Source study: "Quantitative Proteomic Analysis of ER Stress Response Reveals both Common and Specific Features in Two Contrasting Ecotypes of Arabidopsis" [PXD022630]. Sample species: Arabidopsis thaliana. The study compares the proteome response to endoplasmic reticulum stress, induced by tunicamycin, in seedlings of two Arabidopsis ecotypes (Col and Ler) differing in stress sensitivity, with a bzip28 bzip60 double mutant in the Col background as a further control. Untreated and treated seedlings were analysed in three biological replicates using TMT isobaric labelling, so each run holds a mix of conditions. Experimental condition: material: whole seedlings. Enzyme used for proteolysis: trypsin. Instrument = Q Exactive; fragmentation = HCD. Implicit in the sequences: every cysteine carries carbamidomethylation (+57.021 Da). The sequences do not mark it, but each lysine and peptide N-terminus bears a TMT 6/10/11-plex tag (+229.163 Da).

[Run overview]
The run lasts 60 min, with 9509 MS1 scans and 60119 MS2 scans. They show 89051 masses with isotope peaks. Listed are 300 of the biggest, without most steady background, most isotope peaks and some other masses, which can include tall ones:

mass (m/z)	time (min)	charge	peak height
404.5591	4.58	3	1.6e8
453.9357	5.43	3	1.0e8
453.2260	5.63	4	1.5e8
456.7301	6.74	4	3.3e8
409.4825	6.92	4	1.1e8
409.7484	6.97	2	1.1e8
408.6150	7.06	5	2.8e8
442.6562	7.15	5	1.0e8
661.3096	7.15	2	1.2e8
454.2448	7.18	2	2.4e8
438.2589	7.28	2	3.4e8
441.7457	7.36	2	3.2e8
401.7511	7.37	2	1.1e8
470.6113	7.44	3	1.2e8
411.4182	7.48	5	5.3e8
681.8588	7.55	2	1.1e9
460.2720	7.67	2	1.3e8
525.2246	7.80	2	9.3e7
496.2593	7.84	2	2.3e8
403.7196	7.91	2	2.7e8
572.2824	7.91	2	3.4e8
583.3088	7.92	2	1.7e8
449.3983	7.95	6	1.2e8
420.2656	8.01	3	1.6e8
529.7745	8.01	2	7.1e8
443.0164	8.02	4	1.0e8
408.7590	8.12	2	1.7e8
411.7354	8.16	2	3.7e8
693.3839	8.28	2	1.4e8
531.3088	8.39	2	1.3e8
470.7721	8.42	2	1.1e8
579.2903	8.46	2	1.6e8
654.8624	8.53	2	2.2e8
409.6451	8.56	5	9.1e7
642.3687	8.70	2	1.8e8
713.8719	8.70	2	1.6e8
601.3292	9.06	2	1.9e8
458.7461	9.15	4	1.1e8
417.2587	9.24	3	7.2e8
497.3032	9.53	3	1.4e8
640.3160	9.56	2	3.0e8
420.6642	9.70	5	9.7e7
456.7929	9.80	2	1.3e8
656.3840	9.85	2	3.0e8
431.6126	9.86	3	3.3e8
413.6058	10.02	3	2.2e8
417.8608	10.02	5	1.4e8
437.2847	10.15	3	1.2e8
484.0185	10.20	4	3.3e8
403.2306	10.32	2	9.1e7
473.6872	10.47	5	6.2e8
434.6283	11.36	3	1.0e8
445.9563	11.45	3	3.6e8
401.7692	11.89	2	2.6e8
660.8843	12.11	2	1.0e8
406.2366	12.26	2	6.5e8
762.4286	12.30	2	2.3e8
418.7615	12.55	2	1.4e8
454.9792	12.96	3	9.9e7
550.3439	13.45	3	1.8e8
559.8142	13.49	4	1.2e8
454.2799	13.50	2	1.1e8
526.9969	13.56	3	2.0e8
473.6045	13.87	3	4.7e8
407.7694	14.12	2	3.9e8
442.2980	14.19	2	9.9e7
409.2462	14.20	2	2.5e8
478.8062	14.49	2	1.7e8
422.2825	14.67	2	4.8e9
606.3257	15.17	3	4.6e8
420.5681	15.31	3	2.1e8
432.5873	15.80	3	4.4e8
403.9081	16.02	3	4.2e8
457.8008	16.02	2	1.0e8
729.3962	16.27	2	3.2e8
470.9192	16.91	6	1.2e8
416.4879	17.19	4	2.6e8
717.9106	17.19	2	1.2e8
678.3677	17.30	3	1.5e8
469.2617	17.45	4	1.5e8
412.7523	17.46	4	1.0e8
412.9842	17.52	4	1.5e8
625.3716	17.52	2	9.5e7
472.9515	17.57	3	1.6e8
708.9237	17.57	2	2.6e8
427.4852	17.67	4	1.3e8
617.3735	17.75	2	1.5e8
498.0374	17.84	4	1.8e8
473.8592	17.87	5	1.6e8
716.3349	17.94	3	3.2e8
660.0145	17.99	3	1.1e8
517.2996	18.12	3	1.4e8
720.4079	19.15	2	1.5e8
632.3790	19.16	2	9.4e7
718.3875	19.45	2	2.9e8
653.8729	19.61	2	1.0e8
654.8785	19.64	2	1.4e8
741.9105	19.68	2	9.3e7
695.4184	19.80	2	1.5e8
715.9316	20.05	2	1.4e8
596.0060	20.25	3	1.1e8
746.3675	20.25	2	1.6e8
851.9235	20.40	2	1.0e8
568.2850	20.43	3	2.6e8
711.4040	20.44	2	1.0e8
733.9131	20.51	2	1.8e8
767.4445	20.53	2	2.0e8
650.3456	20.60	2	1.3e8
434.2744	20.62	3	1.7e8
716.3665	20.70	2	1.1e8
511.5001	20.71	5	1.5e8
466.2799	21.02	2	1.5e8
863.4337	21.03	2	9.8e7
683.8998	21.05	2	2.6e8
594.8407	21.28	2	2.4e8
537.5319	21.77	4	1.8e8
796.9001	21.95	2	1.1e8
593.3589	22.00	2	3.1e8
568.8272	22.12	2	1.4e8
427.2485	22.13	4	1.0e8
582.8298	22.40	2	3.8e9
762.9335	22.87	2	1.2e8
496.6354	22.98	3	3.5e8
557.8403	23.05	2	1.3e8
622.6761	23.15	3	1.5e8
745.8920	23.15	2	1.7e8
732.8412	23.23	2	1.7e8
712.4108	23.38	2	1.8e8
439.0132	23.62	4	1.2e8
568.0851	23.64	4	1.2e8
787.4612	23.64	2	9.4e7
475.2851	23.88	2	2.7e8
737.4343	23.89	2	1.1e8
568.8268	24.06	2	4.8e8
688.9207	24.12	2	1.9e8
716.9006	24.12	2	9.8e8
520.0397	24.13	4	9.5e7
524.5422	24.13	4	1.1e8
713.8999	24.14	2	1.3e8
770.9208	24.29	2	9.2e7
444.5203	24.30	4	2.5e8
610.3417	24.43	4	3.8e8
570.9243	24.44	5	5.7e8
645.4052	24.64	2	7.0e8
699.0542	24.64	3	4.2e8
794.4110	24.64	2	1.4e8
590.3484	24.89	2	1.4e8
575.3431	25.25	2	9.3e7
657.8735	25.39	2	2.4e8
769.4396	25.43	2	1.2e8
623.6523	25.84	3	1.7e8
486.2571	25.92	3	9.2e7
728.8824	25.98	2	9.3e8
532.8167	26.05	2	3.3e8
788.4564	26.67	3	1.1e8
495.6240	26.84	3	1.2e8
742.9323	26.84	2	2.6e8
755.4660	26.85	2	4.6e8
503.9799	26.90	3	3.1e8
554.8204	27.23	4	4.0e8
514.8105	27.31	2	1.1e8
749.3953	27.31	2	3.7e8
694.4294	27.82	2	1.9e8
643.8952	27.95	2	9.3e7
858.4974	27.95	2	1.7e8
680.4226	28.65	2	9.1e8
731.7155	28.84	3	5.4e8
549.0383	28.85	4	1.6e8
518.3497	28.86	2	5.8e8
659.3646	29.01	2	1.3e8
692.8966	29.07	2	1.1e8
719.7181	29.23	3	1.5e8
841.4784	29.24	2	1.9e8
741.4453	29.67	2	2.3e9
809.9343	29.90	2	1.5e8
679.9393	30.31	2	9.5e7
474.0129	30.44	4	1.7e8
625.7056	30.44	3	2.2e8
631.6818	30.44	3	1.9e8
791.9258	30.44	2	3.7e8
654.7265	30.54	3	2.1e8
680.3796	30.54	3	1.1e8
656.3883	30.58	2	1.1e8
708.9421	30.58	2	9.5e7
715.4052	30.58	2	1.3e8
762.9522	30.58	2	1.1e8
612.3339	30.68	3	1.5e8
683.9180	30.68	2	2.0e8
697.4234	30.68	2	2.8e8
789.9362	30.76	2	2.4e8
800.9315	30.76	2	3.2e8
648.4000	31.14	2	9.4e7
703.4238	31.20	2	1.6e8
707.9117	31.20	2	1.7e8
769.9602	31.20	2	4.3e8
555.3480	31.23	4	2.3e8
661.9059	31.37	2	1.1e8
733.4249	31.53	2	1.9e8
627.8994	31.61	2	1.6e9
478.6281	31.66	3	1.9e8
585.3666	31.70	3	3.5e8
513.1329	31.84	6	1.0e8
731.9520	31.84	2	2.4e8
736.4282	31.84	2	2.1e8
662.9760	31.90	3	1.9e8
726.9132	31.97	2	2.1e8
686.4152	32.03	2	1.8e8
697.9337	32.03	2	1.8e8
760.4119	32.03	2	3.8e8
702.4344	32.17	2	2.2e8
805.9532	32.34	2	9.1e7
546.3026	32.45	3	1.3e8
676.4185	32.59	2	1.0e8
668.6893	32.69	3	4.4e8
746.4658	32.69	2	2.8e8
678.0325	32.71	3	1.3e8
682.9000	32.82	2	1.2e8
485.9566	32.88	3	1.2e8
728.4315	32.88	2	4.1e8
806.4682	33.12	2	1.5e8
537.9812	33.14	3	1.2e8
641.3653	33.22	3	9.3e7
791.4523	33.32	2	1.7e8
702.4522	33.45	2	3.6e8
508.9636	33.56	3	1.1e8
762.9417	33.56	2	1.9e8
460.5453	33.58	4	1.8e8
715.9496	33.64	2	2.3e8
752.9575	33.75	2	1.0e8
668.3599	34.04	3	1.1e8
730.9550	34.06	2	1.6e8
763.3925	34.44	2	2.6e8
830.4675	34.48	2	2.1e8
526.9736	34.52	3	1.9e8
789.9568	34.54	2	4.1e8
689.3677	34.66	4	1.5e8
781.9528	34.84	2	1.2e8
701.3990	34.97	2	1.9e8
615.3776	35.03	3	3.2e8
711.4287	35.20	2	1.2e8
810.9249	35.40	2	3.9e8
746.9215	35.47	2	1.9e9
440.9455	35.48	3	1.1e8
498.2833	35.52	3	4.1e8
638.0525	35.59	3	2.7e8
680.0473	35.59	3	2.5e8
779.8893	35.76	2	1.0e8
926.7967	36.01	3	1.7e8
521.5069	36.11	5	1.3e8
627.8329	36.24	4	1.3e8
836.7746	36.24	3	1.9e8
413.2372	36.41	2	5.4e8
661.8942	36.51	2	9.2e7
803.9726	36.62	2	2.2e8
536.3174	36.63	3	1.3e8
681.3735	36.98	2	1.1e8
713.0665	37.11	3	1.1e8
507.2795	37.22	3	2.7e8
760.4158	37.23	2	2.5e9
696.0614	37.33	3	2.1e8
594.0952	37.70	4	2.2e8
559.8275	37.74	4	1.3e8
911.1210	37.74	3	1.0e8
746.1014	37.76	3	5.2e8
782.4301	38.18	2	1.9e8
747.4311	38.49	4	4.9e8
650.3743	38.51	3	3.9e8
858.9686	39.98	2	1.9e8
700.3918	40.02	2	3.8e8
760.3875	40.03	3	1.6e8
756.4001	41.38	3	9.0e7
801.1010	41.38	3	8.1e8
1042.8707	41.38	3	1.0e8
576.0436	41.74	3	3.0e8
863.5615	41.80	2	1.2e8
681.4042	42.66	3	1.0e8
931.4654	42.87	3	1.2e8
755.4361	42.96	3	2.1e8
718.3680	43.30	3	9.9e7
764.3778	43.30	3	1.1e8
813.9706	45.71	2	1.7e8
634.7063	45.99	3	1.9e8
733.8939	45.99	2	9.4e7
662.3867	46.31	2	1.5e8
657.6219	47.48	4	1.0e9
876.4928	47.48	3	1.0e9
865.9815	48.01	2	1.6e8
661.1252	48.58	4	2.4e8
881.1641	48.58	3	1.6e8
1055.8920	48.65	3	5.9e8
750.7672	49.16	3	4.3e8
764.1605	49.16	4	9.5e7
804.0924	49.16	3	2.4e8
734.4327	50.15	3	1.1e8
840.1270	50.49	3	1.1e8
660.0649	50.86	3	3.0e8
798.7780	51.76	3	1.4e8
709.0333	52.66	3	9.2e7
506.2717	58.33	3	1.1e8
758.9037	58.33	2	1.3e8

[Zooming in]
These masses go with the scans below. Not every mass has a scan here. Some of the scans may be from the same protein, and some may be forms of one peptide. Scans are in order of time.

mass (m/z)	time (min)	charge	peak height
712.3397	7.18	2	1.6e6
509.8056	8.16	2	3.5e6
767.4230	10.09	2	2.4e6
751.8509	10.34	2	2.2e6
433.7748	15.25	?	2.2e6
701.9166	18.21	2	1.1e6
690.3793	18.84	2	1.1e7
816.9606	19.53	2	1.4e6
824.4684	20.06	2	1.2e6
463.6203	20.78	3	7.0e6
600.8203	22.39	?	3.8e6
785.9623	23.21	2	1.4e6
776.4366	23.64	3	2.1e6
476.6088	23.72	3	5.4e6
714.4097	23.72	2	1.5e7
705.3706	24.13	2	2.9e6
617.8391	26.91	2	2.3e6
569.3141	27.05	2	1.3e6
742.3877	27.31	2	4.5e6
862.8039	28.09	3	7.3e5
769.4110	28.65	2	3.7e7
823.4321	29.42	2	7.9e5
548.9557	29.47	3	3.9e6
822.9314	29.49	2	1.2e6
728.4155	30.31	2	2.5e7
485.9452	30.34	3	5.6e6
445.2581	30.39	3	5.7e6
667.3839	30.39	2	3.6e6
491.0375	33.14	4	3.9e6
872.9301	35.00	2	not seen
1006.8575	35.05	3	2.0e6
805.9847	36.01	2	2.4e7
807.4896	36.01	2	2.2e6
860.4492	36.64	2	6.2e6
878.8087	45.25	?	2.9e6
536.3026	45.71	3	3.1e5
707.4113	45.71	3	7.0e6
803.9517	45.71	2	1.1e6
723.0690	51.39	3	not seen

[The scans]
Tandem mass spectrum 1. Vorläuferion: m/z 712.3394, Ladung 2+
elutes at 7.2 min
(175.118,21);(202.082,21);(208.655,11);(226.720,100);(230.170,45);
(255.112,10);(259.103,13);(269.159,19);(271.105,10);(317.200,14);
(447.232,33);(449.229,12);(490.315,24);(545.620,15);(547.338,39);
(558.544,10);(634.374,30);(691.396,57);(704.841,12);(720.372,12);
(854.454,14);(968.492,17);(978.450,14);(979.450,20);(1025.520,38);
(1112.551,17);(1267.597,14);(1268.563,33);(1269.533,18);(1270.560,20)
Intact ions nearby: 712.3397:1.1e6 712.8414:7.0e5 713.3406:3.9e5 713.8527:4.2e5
Peak identities: -
Candidate: not identified

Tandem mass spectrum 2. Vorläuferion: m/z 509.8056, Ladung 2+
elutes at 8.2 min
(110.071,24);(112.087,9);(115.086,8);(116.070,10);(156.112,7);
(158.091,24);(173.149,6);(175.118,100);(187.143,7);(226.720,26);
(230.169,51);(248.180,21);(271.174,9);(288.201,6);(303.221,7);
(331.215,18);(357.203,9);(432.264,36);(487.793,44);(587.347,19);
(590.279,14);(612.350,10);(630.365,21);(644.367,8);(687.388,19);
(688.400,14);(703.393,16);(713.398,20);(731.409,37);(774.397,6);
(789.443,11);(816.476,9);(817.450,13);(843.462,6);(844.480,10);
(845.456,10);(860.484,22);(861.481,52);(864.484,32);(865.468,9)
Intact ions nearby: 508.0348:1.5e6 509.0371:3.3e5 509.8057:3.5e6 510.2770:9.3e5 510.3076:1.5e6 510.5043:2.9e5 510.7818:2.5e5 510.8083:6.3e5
Peak identities: y1 +R = 175.118; y2 +I = 288.201; y5 +PTT = 587.347; y6 +T = 688.400; b1 +T = 331.215; b2 +T = 432.264; b4 +PT = 630.365; b5 +T = 731.409; y1-NH3 = 158.091; y2-NH3 = 271.174; b4-H2O = 612.350; b5-H2O = 713.398; a1 = 303.221; imm(R-NH3) = 112.087; tag ion = 230.169
Candidate: TTPTTIR
Confidence: 99%

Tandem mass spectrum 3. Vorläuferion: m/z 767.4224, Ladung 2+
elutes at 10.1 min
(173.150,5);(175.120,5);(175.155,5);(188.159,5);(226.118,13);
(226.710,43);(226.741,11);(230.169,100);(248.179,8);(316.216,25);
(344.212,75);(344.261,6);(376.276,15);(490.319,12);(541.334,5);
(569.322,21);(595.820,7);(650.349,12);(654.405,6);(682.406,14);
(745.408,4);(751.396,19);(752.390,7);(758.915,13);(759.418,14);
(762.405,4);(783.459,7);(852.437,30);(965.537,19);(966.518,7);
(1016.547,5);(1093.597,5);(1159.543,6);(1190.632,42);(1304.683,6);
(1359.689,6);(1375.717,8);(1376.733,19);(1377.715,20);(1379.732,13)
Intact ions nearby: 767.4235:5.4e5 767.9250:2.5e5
Peak identities: y1 +K = 376.276; y2 +N = 490.319; y3 +C = 650.349; y4 +T = 751.396; y5 +T = 852.437; y6 +L = 965.537; y7 +Q = 1093.597; y8 +P = 1190.632; y8++ = 595.820; b1 +N = 344.212; b3 +PQ = 569.322; b4 +L = 682.406; b5 +T = 783.459; a1 = 316.216; a3 = 541.334; a4 = 654.405; prec-NH3++ = 758.915; PQ internal = 226.118; tag ion = 230.169; y4 13C = 752.390; prec-NH3++ 13C = 759.418
Candidate: NPQLTTCNK
Confidence: 99%

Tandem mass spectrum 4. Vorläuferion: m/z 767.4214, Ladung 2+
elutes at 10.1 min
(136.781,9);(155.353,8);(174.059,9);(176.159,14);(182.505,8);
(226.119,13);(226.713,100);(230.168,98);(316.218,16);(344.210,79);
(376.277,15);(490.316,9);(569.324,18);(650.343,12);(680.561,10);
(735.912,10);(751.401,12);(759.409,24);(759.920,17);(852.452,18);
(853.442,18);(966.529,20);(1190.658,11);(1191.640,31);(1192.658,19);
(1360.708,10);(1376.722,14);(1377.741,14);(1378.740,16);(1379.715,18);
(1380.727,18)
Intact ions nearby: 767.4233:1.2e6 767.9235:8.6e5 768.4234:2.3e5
The same precursor as scan 3 and at about the same time. Recurring here: scan 3's b1, b3, y1, y2, y3, y4, y5 and y8.
Peak identities: y1 +K = 376.277; y2 +N = 490.316; y3 +C = 650.343; y4 +T = 751.401; y5 +T = 852.452; y8 +PQL = 1190.658; b1 +N = 344.210; b3 +PQ = 569.324; a1 = 316.218; tag ion = 230.168; y5 13C = 853.442
Candidate: NPQLTTCNK
Confidence: 99%

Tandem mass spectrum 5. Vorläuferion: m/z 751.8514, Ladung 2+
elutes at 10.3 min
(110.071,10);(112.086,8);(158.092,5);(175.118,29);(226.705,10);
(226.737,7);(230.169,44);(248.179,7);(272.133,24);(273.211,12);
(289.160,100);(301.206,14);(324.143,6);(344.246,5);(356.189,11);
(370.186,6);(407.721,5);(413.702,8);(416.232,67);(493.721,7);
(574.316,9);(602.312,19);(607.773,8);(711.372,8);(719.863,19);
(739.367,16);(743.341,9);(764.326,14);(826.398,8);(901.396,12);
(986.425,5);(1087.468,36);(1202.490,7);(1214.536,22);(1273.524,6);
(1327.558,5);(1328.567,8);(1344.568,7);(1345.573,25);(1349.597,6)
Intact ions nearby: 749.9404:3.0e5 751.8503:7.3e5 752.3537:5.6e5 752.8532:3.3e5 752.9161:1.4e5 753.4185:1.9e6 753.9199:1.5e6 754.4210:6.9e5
Peak identities: y1 +R = 175.118; y2 +N = 289.160; y6 = 764.326; y7 +H = 901.396; y8 +W = 1087.468; y9 +D = 1202.490; b1 +A = 301.206; b2 +D = 416.232; b3 +W = 602.312; b4 +H = 739.367; b5 +S = 826.398; b5++ = 413.702; b6 +C = 986.425; b6++ = 493.721; b8 +LD = 1214.536; b8++ = 607.773; b9 +N = 1328.567; y1-NH3 = 158.092; y2-NH3 = 272.133; a1 = 273.211; a3 = 574.316; a4 = 711.372; prec-NH3++ = 743.341; WH internal = 324.143; imm(H) = 110.071; imm(R-NH3) = 112.086; tag ion = 230.169
Candidate: ADWHSCLDNR
Confidence: 99%

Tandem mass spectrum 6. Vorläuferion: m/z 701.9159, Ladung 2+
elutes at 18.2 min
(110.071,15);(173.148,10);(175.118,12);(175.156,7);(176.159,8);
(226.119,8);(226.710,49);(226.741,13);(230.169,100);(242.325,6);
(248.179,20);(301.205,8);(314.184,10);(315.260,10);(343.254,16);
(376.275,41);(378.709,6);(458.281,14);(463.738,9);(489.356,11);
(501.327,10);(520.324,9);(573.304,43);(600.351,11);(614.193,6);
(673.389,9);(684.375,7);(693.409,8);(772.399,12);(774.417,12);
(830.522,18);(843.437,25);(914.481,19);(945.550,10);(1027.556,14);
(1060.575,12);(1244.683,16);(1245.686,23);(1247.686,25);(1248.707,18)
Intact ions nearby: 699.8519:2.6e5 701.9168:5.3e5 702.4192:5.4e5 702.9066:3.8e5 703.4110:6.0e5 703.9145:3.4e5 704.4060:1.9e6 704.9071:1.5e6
Peak identities: y1 +K = 376.275; y2 +I = 489.356; y6 = 830.522; y7 +D = 945.550; y8 +D = 1060.575; b1 +I = 343.254; b2 +D = 458.281; b3 +D = 573.304; b5 +QA = 772.399; b6 +A = 843.437; b7 +A = 914.481; b8 +I = 1027.556; a1 = 315.260; prec-NH3++ = 693.409; tag ion = 230.169
Candidate: IDDQAAAIK
Confidence: 99%

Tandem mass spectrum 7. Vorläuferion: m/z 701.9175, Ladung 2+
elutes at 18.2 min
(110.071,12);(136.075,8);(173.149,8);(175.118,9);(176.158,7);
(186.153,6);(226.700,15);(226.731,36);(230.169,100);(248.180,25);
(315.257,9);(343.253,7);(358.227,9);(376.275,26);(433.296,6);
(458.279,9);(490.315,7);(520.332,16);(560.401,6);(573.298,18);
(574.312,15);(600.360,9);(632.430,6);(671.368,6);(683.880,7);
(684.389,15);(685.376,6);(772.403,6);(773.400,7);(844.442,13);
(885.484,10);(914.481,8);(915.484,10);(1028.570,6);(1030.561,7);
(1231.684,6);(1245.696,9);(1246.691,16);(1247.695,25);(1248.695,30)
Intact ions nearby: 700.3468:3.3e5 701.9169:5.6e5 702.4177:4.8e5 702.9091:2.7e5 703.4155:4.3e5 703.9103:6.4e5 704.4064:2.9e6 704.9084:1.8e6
Same precursor as scan 6 and at about the same time. The peaks in common include that scan's b1, b2, b3, b5, b7 and y1.
Peak identities: y1 +K = 376.275; y3 +AI = 560.401; b1 +I = 343.253; b2 +D = 458.279; b3 +D = 573.298; b5 +QA = 772.403; b7 +AA = 914.481; a1 = 315.257; tag ion = 230.169
Candidate: IDDQAAAIK
Confidence: 99%

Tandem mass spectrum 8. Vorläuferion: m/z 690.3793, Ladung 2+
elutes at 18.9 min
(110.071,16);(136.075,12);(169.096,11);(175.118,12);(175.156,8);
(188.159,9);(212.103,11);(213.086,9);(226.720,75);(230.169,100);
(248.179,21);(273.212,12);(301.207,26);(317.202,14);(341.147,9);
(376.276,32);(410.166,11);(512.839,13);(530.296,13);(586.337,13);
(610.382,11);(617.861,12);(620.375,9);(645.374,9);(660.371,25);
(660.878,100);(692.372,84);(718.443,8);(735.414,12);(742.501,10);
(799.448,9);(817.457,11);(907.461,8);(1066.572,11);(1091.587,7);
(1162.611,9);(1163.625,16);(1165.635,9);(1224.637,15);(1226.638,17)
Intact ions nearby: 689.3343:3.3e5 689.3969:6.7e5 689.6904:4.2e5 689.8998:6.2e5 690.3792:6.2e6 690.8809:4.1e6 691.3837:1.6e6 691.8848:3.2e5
Peak identities: -
Candidate: unknown

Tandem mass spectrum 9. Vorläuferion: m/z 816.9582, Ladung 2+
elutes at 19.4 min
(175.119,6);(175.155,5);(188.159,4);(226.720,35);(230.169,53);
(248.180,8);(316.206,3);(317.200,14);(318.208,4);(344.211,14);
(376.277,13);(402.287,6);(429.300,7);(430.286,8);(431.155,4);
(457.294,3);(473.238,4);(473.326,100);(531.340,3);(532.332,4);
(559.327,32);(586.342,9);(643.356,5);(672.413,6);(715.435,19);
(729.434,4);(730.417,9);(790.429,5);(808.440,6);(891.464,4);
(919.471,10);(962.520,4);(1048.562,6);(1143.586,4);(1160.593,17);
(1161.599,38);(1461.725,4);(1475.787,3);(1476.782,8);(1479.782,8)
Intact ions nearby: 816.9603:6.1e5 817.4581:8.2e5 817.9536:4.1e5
Peak identities: y1 +K = 376.277; y2 +P = 473.326; b1 +S = 317.200; b2 +L = 430.286; b3 +E = 559.327; b4 +I = 672.413; b5 +G = 729.434; b10 = 1160.593; a2 = 402.287; a3 = 531.340; prec-NH3++ = 808.440; tag ion = 230.169; b1 13C = 318.208
Candidate: SLEIGSGTADPK
Confidence: 99%

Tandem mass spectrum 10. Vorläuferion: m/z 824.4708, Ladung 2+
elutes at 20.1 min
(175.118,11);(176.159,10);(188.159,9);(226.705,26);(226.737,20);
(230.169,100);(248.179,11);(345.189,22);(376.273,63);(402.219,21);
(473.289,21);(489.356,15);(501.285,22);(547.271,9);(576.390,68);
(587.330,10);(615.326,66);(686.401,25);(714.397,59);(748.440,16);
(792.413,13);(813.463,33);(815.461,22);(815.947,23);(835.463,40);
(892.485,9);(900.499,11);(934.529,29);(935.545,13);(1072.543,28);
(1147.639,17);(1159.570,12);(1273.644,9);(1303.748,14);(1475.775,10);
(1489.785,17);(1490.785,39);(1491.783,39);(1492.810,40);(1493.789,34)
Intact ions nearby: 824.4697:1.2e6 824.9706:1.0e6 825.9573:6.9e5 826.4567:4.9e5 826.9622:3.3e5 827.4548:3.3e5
Peak identities: y1 +K = 376.273; y2 +I = 489.356; y3 +S = 576.390; y5 +GD = 748.440; y6 +S = 835.463; y7 +V = 934.529; y9 +NV = 1147.639; y11 +GV = 1303.748; b1 +D = 345.189; b2 +G = 402.219; b3 +V = 501.285; b4 +N = 615.326; b5 +V = 714.397; b6 +V = 813.463; b7 +S = 900.499; b9 +GD = 1072.543; b10 +S = 1159.570; a3 = 473.289; a4 = 587.330; a5 = 686.401; prec-H2O++ = 815.461; prec-NH3++ = 815.947; tag ion = 230.169; y7 13C = 935.545
Candidate: DGVNVVSGDSIK
Confidence: 90%

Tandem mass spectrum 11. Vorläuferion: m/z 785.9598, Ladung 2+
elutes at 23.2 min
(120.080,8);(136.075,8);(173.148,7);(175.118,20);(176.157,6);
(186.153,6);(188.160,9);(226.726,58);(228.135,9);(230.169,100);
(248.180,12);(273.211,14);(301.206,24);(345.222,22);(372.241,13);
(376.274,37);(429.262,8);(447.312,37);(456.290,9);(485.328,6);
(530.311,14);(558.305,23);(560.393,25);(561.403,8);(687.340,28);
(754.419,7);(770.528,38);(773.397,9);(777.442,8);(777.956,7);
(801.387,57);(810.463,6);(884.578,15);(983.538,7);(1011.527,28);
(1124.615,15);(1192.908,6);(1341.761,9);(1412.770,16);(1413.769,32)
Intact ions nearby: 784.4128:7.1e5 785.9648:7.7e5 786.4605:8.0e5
Peak identities: y1 +K = 376.274; y2 +A = 447.312; y3 +L = 560.393; y5 +PL = 770.528; y6 +N = 884.578; b1 +A = 301.206; b2 +A = 372.241; b3 +G = 429.262; b4 +E = 558.305; b5 +E = 687.340; b6 +N = 801.387; b8 +PL = 1011.527; b9 +L = 1124.615; a1 = 273.211; a4 = 530.311; a6 = 773.397; a8 = 983.538; prec-NH3++ = 777.442; tag ion = 230.169; y3 13C = 561.403; prec-NH3++ 13C = 777.956
Candidate: AAGEENPLLAK
Confidence: 99%

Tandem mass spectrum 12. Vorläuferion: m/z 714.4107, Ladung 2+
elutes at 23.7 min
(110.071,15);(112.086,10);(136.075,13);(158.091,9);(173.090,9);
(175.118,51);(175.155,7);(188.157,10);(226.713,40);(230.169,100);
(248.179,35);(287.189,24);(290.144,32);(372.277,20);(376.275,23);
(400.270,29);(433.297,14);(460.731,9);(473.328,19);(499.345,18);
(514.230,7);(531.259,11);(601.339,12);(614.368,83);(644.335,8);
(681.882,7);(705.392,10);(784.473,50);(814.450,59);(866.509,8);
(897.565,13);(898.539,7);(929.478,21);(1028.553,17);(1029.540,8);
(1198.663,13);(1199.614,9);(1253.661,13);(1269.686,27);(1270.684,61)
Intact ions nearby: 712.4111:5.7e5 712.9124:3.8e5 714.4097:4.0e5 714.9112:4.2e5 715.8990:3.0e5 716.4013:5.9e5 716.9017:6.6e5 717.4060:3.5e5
Peak identities: y1 +R = 175.118; y5 = 531.259; y6 +I = 644.335; y8 +VA = 814.450; y9 +D = 929.478; y10 +V = 1028.553; b1 +G = 287.189; b2 +L = 400.270; b3 +V = 499.345; b4 +D = 614.368; b6 +VA = 784.473; b7 +I = 897.565; y1-NH3 = 158.091; y5-NH3 = 514.230; a2 = 372.277; prec-H2O++ = 705.392; imm(R-NH3) = 112.086; tag ion = 230.169; y10 13C = 1029.540
Candidate: GLVDVAIGGNQR
Confidence: 99%

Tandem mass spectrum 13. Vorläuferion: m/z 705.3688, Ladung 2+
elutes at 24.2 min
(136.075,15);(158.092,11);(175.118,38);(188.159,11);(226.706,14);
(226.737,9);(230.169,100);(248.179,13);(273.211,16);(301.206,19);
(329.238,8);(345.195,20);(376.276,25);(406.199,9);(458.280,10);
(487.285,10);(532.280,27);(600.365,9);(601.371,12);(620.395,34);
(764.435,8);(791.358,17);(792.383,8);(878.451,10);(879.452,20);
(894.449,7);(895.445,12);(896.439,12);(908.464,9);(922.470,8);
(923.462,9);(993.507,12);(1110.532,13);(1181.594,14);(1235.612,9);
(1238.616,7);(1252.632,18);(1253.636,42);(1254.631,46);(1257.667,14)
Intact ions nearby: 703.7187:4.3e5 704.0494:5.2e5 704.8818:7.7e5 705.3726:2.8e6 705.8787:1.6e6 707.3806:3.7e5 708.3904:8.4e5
Peak identities: y1 +R = 175.118; y5 = 532.280; y8 +LYD = 923.462; b1 +A = 301.206; b2 +W = 487.285; b3 +L = 600.365; b5 +YD = 878.451; b9 = 1235.612; y1-NH3 = 158.092; a1 = 273.211; imm(Y) = 136.075; tag ion = 230.169
Candidate: AWLYDNVGSR
Confidence: 99%

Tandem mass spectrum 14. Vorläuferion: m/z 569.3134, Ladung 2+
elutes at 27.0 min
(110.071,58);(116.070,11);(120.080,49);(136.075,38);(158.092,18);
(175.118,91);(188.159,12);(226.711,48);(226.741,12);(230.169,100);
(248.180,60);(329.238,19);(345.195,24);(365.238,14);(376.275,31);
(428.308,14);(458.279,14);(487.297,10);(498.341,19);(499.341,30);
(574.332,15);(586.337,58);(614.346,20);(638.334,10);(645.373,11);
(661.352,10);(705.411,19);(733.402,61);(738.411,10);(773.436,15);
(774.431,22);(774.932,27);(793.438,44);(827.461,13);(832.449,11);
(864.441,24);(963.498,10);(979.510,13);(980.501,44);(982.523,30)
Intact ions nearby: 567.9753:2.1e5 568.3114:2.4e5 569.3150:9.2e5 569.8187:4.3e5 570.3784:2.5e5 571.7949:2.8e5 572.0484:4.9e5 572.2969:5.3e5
Peak identities: y1 +R = 175.118; y6 = 793.438; b1 +D = 345.195; b2 +L = 458.279; b3 +Q = 586.337; b4 +F = 733.402; b5 +M = 864.441; y1-NH3 = 158.092; a4 = 705.411; imm(F) = 120.080; tag ion = 230.169
Candidate: DLQFMVR
Confidence: 95%

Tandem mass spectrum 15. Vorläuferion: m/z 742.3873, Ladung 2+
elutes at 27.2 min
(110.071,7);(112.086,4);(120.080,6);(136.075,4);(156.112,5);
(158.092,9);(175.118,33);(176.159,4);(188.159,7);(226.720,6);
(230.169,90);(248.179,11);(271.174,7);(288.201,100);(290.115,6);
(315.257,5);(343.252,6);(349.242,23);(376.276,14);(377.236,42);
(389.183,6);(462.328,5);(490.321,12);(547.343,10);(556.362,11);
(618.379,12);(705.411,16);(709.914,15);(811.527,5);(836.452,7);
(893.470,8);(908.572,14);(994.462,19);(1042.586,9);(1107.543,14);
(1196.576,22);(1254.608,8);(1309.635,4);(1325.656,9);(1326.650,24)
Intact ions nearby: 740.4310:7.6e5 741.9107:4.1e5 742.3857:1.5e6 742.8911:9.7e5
Peak identities: y1 +R = 175.118; y2 +L = 288.201; y10 = 994.462; y11 +I = 1107.543; b1 +F = 377.236; b2 +I = 490.321; b3 +G = 547.343; b4 +A = 618.379; b5 +S = 705.411; b6 +M = 836.452; b7 +G = 893.470; b10 +TSD = 1196.576; y1-NH3 = 158.092; y2-NH3 = 271.174; a1 = 349.242; a2 = 462.328; ASM internal = 290.115; imm(R-NH3) = 112.086; imm(F) = 120.080; tag ion = 230.169
Candidate: FIGASMGTSDLR
Confidence: 99%

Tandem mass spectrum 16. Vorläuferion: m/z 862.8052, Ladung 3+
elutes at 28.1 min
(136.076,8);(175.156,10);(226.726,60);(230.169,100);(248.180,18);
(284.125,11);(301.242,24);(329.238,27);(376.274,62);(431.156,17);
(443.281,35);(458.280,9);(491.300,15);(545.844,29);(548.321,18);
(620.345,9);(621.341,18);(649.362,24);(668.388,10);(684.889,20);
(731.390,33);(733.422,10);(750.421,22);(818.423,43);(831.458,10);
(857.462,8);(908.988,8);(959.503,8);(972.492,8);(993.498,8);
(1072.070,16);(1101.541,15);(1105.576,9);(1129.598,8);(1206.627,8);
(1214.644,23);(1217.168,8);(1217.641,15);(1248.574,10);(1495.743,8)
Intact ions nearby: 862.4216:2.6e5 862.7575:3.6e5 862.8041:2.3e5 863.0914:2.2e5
Peak identities: y1 +K = 376.274; y2 +D = 491.300; y3 +E = 620.345; y4 +L = 733.422; y5++ +K = 545.844; y7++ +YD = 684.889; y11++ = 908.988; y12++ +T = 959.503; y14++ +PQ = 1072.070; b1 +V = 329.238; b2 +N = 443.281; b4 +PQ = 668.388; b9 = 1217.641; b11 +YD = 1495.743; b15++ = 1105.576; b7-NH3 = 972.492; a1 = 301.242; imm(Y) = 136.076; tag ion = 230.169; y3 13C = 621.341
Candidate: VNPQTGYIDYDKLEDK with an M+1 precursor
Confidence: 99%

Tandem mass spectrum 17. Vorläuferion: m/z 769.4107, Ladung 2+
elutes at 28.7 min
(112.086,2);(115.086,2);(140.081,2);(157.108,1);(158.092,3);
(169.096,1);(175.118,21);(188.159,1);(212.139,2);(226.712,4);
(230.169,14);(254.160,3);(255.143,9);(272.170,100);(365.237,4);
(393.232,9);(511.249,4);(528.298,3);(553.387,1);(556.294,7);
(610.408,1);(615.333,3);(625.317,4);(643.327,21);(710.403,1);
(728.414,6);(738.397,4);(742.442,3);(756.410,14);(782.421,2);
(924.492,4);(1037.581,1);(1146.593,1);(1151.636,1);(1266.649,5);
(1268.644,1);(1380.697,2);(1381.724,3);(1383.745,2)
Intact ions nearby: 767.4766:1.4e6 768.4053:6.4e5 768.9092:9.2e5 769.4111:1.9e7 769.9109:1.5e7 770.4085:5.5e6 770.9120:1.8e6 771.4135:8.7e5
Peak identities: y1 +R = 175.118; y2 +P = 272.170; b1 +Y = 393.232; b2 +Y = 556.294; b3 +S = 643.327; b4 +L = 756.410; b6 +PA = 924.492; b7 +L = 1037.581; b9 +ND = 1266.649; y1-H2O = 157.108; y1-NH3 = 158.092; y2-H2O = 254.160; y2-NH3 = 255.143; b3-H2O = 625.317; b4-H2O = 738.397; a1 = 365.237; a2 = 528.298; a3 = 615.333; a4 = 728.414; PA internal = 169.096; PALND internal = 511.249; imm(R-NH3) = 112.086; tag ion = 230.169
Candidate: YYSLPALNDPR
Confidence: 99%

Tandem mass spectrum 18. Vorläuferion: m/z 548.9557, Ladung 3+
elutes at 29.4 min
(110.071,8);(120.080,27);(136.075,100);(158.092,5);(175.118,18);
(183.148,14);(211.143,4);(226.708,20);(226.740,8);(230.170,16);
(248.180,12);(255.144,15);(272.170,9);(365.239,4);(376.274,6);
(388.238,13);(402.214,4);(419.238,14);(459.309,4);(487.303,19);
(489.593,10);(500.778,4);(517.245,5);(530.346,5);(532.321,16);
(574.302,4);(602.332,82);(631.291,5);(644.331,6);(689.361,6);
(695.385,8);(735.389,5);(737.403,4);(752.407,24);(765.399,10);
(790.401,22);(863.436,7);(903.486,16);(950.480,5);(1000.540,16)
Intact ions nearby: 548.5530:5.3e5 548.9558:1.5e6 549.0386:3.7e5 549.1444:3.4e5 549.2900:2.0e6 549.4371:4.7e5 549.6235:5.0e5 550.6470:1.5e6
Peak identities: y1 +R = 175.118; y2 +P = 272.170; y3 +F = 419.238; y4 +I = 532.321; y5 +Y = 695.385; y6 +G = 752.407; b2 +GT = 388.238; b3 +V = 487.303; b4 +D = 602.332; b5 +Y = 765.399; b7 +QG = 950.480; y1-NH3 = 158.092; y2-NH3 = 255.144; y3-NH3 = 402.214; y7-NH3 = 863.436; a3 = 459.309; a5 = 737.403; imm(F) = 120.080; imm(Y) = 136.075; tag ion = 230.170
Candidate: GTVDYQGYIFPR
Confidence: 99%

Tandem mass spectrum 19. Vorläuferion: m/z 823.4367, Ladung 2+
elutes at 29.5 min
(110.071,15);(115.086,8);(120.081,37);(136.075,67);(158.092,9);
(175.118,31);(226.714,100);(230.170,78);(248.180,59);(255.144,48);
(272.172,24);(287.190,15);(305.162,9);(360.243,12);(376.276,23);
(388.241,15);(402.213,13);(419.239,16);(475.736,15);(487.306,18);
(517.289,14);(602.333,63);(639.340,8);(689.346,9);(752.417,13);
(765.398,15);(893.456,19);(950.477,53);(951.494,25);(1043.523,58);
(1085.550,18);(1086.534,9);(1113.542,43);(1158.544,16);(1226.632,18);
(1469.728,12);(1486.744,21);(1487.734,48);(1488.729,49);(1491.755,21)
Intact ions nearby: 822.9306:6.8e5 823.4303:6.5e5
Peak identities: y1 +R = 175.118; y2 +P = 272.172; y3 +F = 419.239; y6 +GYI = 752.417; y8 +YQ = 1043.523; y9 +D = 1158.544; b1 +G = 287.190; b2 +T = 388.241; b3 +V = 487.306; b4 +D = 602.333; b5 +Y = 765.398; b6 +Q = 893.456; b7 +G = 950.477; b8 +Y = 1113.542; b9 +I = 1226.632; y1-NH3 = 158.092; y2-NH3 = 255.144; y3-NH3 = 402.213; a2 = 360.243; a8 = 1085.550; imm(F) = 120.081; imm(Y) = 136.075; tag ion = 230.170; b7 13C = 951.494
Candidate: GTVDYQGYIFPR with an M+1 precursor
Confidence: 90%

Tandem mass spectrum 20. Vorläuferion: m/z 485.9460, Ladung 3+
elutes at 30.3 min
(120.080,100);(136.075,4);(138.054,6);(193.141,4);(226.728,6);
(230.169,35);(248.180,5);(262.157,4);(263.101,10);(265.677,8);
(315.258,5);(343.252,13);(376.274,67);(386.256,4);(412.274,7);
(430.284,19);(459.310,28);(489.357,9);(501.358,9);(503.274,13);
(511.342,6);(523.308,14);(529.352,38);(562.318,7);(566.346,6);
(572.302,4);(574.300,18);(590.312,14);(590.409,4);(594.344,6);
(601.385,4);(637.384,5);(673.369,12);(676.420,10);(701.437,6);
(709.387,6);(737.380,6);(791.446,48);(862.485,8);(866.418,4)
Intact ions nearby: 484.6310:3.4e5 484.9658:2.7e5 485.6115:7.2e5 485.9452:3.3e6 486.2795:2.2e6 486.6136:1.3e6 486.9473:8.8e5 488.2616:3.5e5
Peak identities: y1 +K = 376.274; y2 +M[Oxidation] = 523.308; y2++ = 262.157; y3 +A = 594.344; b1 +L = 343.252; b2 +S = 430.284; b3 +V = 529.352; b4 +F = 676.420; b5 +D = 791.446; b6 +A = 862.485; y2-CH4SO = 459.310; y4-CH4SO = 601.385; b2-H2O = 412.274; b3-H2O = 511.342; a1 = 315.258; a3 = 501.358; FD internal = 263.101; imm(F) = 120.080; tag ion = 230.169
Candidate: LSVFDAAM[Oxidation]K
Confidence: 99%

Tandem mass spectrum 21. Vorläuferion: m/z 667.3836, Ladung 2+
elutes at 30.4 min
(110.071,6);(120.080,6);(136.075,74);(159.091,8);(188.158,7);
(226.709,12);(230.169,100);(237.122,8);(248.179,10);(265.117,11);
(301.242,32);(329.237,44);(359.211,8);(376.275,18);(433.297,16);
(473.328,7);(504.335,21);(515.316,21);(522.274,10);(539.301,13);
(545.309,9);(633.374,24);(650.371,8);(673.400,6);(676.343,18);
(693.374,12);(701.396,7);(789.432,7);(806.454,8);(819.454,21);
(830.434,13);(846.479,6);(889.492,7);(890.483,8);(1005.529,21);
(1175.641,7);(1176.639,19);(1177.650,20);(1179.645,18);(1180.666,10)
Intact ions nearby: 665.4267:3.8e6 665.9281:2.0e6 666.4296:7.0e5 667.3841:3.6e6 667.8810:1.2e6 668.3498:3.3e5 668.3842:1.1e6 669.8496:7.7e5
Peak identities: y1 +K = 376.275; y2 +G = 433.297; y3 +A = 504.335; y4 +E = 633.374; y5 +W = 819.454; y6 +W = 1005.529; b1 +V = 329.237; b2 +W = 515.316; b3 +W = 701.396; b4 +E = 830.434; a1 = 301.242; a3 = 673.400; imm(W) = 159.091; tag ion = 230.169
Candidate: VWWEAGK
Confidence: 99%

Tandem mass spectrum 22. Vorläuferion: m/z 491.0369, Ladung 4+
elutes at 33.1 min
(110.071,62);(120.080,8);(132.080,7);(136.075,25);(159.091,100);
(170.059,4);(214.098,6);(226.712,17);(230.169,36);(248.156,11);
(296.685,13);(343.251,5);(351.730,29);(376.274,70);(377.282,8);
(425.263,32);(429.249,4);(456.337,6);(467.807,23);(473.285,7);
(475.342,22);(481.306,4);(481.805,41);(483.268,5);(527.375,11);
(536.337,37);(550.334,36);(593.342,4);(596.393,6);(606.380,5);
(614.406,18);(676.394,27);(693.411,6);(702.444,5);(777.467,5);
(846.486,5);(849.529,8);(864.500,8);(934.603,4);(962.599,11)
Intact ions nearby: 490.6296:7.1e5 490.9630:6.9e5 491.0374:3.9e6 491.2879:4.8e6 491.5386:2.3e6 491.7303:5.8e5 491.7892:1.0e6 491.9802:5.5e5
Peak identities: y1 +K = 376.274; y3 +WN = 676.394; b2 +KD = 702.444; b2++ = 351.730; b3++ +F = 425.263; b4 +L = 962.599; b4++ = 481.805; b5++ +H = 550.334; b6+++ +W = 429.249; y2-NH3 = 473.285; a4 = 934.603; imm(H) = 110.071; imm(F) = 120.080; imm(W) = 159.091; tag ion = 230.169; y1 13C = 377.282
Candidate: KDFLHWWNK
Confidence: 99%

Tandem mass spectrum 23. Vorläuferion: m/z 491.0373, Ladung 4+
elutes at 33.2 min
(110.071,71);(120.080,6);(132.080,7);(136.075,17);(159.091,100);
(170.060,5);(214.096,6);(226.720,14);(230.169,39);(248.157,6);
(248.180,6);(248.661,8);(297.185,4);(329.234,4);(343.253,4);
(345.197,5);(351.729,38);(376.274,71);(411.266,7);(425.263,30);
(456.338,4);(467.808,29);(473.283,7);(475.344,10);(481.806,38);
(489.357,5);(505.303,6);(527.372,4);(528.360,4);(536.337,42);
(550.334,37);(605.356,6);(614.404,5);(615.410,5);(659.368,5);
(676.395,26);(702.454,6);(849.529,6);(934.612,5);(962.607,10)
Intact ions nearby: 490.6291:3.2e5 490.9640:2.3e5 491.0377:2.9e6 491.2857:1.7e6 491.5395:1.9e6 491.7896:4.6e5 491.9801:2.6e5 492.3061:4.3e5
Same precursor as scan 22 and at about the same time. The peaks in common include scan 22's b2, b2++, b3++, b4, b4++, b5++, y1 and y3.
Peak identities: y1 +K = 376.274; y3 +WN = 676.395; b2 +KD = 702.454; b2++ = 351.729; b3++ +F = 425.263; b4 +L = 962.607; b4++ = 481.806; b5++ +H = 550.334; y3-NH3 = 659.368; a4 = 934.612; imm(H) = 110.071; imm(F) = 120.080; imm(W) = 159.091; tag ion = 230.169
Candidate: KDFLHWWNK
Confidence: 99%

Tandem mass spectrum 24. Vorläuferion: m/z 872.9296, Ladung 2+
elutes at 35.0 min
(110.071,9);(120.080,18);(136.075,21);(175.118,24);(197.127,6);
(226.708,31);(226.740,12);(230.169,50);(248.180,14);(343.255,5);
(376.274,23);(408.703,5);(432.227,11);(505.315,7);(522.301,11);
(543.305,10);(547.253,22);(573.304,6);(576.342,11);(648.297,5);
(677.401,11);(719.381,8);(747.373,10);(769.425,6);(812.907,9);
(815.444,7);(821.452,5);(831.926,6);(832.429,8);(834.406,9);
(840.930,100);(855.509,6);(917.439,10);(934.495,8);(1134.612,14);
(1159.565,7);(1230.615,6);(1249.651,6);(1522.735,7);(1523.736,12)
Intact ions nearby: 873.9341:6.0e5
Peak identities: y1 +R = 175.118; y4 +AYL = 522.301; b2 +SD = 432.227; b3 +D = 547.253; b4 +T = 648.297; b5 +V = 747.373; b6 +S = 834.406; y8-CH4SO = 934.495; y10-CH4SO = 1134.612; y11-CH4SO = 1249.651; b7-CH4SO = 917.439; b9-CH4SO = 1159.565; b10-CH4SO = 1230.615; a5 = 719.381; prec-CH4SO++ = 840.930; imm(Y) = 136.075; tag ion = 230.169
Candidate: SDDTVSM[Oxidation]IEAYLR
Confidence: 99%

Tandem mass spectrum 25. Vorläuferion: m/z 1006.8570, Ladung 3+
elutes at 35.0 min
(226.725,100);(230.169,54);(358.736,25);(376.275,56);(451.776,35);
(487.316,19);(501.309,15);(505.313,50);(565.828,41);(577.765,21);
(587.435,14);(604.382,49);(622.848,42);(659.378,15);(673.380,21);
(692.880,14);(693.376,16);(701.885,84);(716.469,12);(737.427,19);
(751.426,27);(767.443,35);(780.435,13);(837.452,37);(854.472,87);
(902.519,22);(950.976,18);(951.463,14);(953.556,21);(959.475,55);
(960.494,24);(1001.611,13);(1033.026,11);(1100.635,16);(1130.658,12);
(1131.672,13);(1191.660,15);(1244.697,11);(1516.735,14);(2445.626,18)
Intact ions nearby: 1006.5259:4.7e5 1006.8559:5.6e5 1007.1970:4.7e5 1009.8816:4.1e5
Peak identities: y1 +K = 376.275; y2 +E = 505.313; y3 +V = 604.382; y4 +Y = 767.443; y5 +S = 854.472; y6 +V = 953.556; y7 +F = 1100.635; y11 = 1516.735; b1 +K = 587.435; b2 +E = 716.469; b2++ = 358.736; b3++ +W = 451.776; b4 +V = 1001.611; b4++ = 501.309; b5 +E = 1130.658; b5++ = 565.828; b6 +N = 1244.697; b6++ = 622.848; b7++ +T = 673.380; b8++ +G = 701.885; b9++ +V = 751.426; b11++ +GD = 837.452; b13++ +ED = 959.475; b14++ +F = 1033.026; y2-H2O = 487.316; b8-H2O++ = 692.880; b8-NH3++ = 693.376; b13-NH3++ = 950.976; tag ion = 230.169; b13-NH3++ 13C = 951.463; b5 13C = 1131.672
Candidate: KEWVENTGVGDEDFVSYVEK with an M+1 precursor
Confidence: 99%

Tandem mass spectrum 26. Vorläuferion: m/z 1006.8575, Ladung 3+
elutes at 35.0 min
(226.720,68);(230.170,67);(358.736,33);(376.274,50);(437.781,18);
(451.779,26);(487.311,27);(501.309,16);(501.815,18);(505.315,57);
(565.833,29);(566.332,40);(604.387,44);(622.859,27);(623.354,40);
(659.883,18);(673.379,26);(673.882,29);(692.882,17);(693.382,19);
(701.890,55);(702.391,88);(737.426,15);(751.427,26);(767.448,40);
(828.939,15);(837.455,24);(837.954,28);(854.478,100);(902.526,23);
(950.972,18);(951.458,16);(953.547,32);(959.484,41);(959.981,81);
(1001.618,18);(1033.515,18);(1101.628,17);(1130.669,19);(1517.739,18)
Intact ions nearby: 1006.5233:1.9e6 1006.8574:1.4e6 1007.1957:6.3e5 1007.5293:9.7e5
Peak identities: y1 +K = 376.274; y2 +E = 505.315; y3 +V = 604.387; y4 +Y = 767.448; y5 +S = 854.478; y6 +V = 953.547; b2++ +KE = 358.736; b3++ +W = 451.779; b4 +V = 1001.618; b4++ = 501.309; b5 +E = 1130.669; b5++ = 565.833; b6++ +N = 622.859; b7++ +T = 673.379; b8++ +G = 701.890; b9++ +V = 751.427; b11++ +GD = 837.455; b13++ +ED = 959.484; y2-H2O = 487.311; b8-H2O++ = 692.882; b8-NH3++ = 693.382; b11-NH3++ = 828.939; b13-NH3++ = 950.972; tag ion = 230.170; b4++ 13C = 501.815; b5++ 13C = 566.332; b6++ 13C = 623.354; b7++ 13C = 673.882; b8++ 13C = 702.391; b11++ 13C = 837.954; b13-NH3++ 13C = 951.458; b13++ 13C = 959.981
Candidate: KEWVENTGVGDEDFVSYVEK with an M+1 precursor
Confidence: 99%

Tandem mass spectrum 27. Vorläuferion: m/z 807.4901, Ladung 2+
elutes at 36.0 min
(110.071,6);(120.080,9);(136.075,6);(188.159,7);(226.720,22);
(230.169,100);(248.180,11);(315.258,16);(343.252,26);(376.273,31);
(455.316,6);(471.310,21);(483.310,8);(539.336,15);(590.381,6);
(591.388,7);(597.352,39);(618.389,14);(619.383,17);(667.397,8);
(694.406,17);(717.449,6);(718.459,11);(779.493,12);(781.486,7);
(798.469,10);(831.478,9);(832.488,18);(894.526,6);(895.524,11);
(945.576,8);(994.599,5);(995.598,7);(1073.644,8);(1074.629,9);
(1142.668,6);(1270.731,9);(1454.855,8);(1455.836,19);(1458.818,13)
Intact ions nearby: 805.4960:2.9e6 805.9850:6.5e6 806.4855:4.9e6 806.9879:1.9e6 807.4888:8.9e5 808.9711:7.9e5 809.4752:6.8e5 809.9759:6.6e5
Peak identities: y1 +K = 376.273; y2 +Y = 539.336; y3 +Q = 667.397; y5 +NL = 894.526; b1 +L = 343.252; b2 +Q = 471.310; b3 +F = 618.389; b4 +V = 717.449; b5 +N = 831.478; a1 = 315.258; a3 = 590.381; imm(F) = 120.080; imm(Y) = 136.075; tag ion = 230.169; a3 13C = 591.388; b3 13C = 619.383; b4 13C = 718.459; b5 13C = 832.488; y5 13C = 895.524
Candidate: LQFVNLQYK with an M+3 precursor
Confidence: 95%

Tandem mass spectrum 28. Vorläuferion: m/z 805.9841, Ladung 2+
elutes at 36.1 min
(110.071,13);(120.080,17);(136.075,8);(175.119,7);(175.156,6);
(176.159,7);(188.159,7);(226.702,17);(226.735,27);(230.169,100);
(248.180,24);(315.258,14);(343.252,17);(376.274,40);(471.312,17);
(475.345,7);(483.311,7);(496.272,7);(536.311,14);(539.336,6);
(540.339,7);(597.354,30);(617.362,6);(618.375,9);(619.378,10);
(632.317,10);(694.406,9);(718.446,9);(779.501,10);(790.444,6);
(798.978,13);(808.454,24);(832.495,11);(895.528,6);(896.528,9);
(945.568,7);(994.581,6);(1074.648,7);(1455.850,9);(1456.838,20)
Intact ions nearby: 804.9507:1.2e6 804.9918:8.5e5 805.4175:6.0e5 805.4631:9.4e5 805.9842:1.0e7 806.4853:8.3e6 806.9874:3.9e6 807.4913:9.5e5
Peak identities: y1 +K = 376.274; y2 +Y = 539.336; b1 +L = 343.252; b2 +Q = 471.312; b3 +F = 618.375; a1 = 315.258; imm(F) = 120.080; imm(Y) = 136.075; tag ion = 230.169
Candidate: LQFVNLQYK
Confidence: 99%

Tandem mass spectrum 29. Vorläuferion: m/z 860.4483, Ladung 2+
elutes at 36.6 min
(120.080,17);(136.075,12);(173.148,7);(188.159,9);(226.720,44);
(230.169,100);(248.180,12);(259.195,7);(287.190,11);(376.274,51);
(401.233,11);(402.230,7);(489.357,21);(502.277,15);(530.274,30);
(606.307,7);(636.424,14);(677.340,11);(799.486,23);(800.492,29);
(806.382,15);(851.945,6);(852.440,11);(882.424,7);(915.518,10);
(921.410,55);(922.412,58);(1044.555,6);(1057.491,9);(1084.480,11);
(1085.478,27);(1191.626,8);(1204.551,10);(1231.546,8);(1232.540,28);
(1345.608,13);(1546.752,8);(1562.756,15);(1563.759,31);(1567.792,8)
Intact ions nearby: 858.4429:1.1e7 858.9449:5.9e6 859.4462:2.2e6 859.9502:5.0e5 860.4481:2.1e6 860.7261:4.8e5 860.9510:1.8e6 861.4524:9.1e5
Peak identities: y1 +K = 376.274; y2 +L = 489.357; y3 +F = 636.424; y4 +Y = 799.486; b1 +G = 287.190; b2 +N = 401.233; b3 +E = 530.274; b4 +F = 677.340; b5 +E = 806.382; b6 +D = 921.410; b7 +Y = 1084.480; b8 +F = 1231.546; a1 = 259.195; a3 = 502.277; imm(F) = 120.080; imm(Y) = 136.075; tag ion = 230.169; b2 13C = 402.230; b6 13C = 922.412
Candidate: GNEFEDYFLK
Confidence: 99%

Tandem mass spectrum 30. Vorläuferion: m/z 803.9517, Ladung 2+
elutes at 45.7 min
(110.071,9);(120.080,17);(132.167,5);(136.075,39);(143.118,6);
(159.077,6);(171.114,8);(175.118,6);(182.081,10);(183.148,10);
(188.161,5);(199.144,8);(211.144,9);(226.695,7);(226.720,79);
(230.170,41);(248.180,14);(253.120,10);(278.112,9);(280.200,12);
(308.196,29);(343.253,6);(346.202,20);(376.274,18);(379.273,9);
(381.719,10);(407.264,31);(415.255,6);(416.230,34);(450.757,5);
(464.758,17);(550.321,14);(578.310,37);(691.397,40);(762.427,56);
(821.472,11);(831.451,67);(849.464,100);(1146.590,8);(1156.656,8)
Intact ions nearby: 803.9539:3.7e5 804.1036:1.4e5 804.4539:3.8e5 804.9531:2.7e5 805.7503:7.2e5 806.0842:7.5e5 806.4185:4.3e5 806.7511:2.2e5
Peak identities: y1 +Y = 182.081; y2 +A = 253.120; b2 +AN = 415.255; b3 +Y = 578.310; b4 +L = 691.397; b5 +A = 762.427; b6 +S = 849.464; b9 +PPL = 1156.656; b6-H2O = 831.451; a3 = 550.321; a6 = 821.472; VA-CO internal = 143.118; AS internal = 159.077; VA internal = 171.114; PL-CO internal = 183.148; VV internal = 199.144; PL internal = 211.144; NY internal = 278.112; PPL internal = 308.196; PPLV internal = 407.264; imm(Y) = 136.075; tag ion = 230.170
Candidate: ANYLASPPLVVAY
Confidence: 99%

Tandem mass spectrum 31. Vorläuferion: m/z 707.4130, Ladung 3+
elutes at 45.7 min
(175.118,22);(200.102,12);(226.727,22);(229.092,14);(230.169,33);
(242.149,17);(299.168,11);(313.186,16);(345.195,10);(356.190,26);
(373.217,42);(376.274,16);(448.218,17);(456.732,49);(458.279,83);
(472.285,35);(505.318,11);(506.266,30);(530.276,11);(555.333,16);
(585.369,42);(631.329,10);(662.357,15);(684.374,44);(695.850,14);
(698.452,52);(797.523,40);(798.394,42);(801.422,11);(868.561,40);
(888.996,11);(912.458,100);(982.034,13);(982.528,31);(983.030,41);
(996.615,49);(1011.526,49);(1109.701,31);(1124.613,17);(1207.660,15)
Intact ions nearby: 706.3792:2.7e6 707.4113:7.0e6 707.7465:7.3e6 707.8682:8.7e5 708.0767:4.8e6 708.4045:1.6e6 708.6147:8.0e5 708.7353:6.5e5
Peak identities: y1 +R = 175.118; y3 +PT = 373.217; y4 +V = 472.285; y5 +L = 585.369; y6 +I = 698.452; y7 +V = 797.523; y8 +A = 868.561; y9 +Q = 996.615; y10 +I = 1109.701; b2 +ID = 458.279; b3 +P = 555.333; b4 +E = 684.374; b6 +NN = 912.458; b7 +V = 1011.526; b8 +I = 1124.613; y3-NH3 = 356.190; QA internal = 200.102; NN internal = 229.092; IQ internal = 242.149; QAV internal = 299.168; IQA internal = 313.186; tag ion = 230.169
Candidate: IDPENNVIQAVILVPTR
Confidence: 99%

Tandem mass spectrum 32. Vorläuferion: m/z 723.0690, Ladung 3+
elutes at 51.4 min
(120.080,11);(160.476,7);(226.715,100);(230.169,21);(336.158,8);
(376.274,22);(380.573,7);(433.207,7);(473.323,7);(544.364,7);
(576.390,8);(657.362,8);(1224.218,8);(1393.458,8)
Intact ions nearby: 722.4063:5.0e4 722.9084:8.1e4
Peak identities: -
Candidate: unassigned

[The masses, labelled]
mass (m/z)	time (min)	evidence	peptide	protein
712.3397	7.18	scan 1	no label	-
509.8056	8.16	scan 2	TTPTTIR	hypothetical protein (A0A7G2EX61)
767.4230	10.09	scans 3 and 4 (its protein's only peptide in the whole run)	NPQLTTCNK	TMN7 (or a close relative) (rests on one peptide)
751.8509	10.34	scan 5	ADWHSCLDNR	ACO1
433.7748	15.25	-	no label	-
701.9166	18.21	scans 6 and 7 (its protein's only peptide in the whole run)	IDDQAAAIK	DGP3 (rests on one peptide)
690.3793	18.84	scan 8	no label	-
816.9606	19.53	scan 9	SLEIGSGTADPK	hypothetical protein (A0A7G2EX61)
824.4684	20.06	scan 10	DGVNVVSGDSIK	hypothetical protein (A0A7G2EX61)
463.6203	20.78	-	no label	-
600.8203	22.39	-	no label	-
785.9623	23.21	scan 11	AAGEENPLLAK	Uncharacterized protein (A0A654EDW3)
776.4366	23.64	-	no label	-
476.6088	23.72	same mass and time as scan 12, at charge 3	GLVDVAIGGNQR	Putative serine protease-like protein (Q8RWB6)
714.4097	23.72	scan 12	GLVDVAIGGNQR	Putative serine protease-like protein (Q8RWB6)
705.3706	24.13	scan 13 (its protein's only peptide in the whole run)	AWLYDNVGSR	TPR2 (rests on one peptide)
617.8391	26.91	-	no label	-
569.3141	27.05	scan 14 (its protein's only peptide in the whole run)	DLQFMVR	NADK3 (rests on one peptide)
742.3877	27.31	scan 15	FIGASMGTSDLR	hypothetical protein (A0A7G2EX61)
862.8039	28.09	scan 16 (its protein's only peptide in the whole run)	VNPQTGYIDYDKLEDK with an M+1 precursor	SHM7 (rests on one peptide)
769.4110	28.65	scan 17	YYSLPALNDPR	ACO1 (or a close relative)
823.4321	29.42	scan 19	GTVDYQGYIFPR with an M+1 precursor	Putative serine protease-like protein (Q8RWB6)
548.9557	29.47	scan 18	GTVDYQGYIFPR	Putative serine protease-like protein (Q8RWB6)
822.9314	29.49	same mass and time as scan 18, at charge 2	GTVDYQGYIFPR	Putative serine protease-like protein (Q8RWB6)
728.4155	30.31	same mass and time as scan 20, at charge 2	LSVFDAAM[Oxidation]K	ACO1
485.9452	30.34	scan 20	LSVFDAAM[Oxidation]K	ACO1
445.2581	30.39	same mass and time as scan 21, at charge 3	VWWEAGK	RPL28
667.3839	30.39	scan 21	VWWEAGK	RPL28
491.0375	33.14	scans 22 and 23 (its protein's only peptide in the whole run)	KDFLHWWNK	At5g11770 (rests on one peptide)
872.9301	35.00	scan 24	SDDTVSM[Oxidation]IEAYLR	ACO1
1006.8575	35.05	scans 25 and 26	KEWVENTGVGDEDFVSYVEK with an M+1 precursor	hypothetical protein (A0A7G2EX61)
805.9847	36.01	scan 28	LQFVNLQYK	RPL28
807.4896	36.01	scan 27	LQFVNLQYK with an M+3 precursor	RPL28
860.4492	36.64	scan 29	GNEFEDYFLK	RH6 (or a close relative)
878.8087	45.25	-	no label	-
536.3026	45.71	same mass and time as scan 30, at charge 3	ANYLASPPLVVAY	ACO1 (or a close relative)
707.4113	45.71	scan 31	IDPENNVIQAVILVPTR	RH6
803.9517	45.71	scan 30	ANYLASPPLVVAY	ACO1 (or a close relative)
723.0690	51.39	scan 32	no label	-

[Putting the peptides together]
- Scans 2, 9, 10, 15, 25 and 26: 5 peptides of hypothetical protein (AT9943_LOCUS14375, A0A7G2EX61). These scans cover residues 11-22, 150-161, 630-641, 696-715 and 730-736 of its 748 residues.
- Scans 5, 17, 20, 24 and 30: 5 peptides of Aconitate hydratase 1 (ACO1, Q42560). These scans cover residues 25-35, 330-342, 391-400, 552-564 and 755-763 of its 898 residues. 2 of the peptides could also come from a close relative.
- Scans 12, 18 and 19: 2 peptides of Putative serine protease-like protein (Q8RWB6). These scans cover residues 7-18 and 340-351 of its 434 residues.
- Scans 21, 27 and 28: 2 peptides of Large ribosomal subunit protein bL28c (RPL28, O22795). These scans cover residues 93-101 and 103-109 of its 143 residues.
- Scans 29 and 31: 2 peptides of DEAD-box ATP-dependent RNA helicase 6 (RH6, Q94BV4). These scans cover residues 153-162 and 216-232 of its 528 residues. 1 of the peptides could also come from a close relative.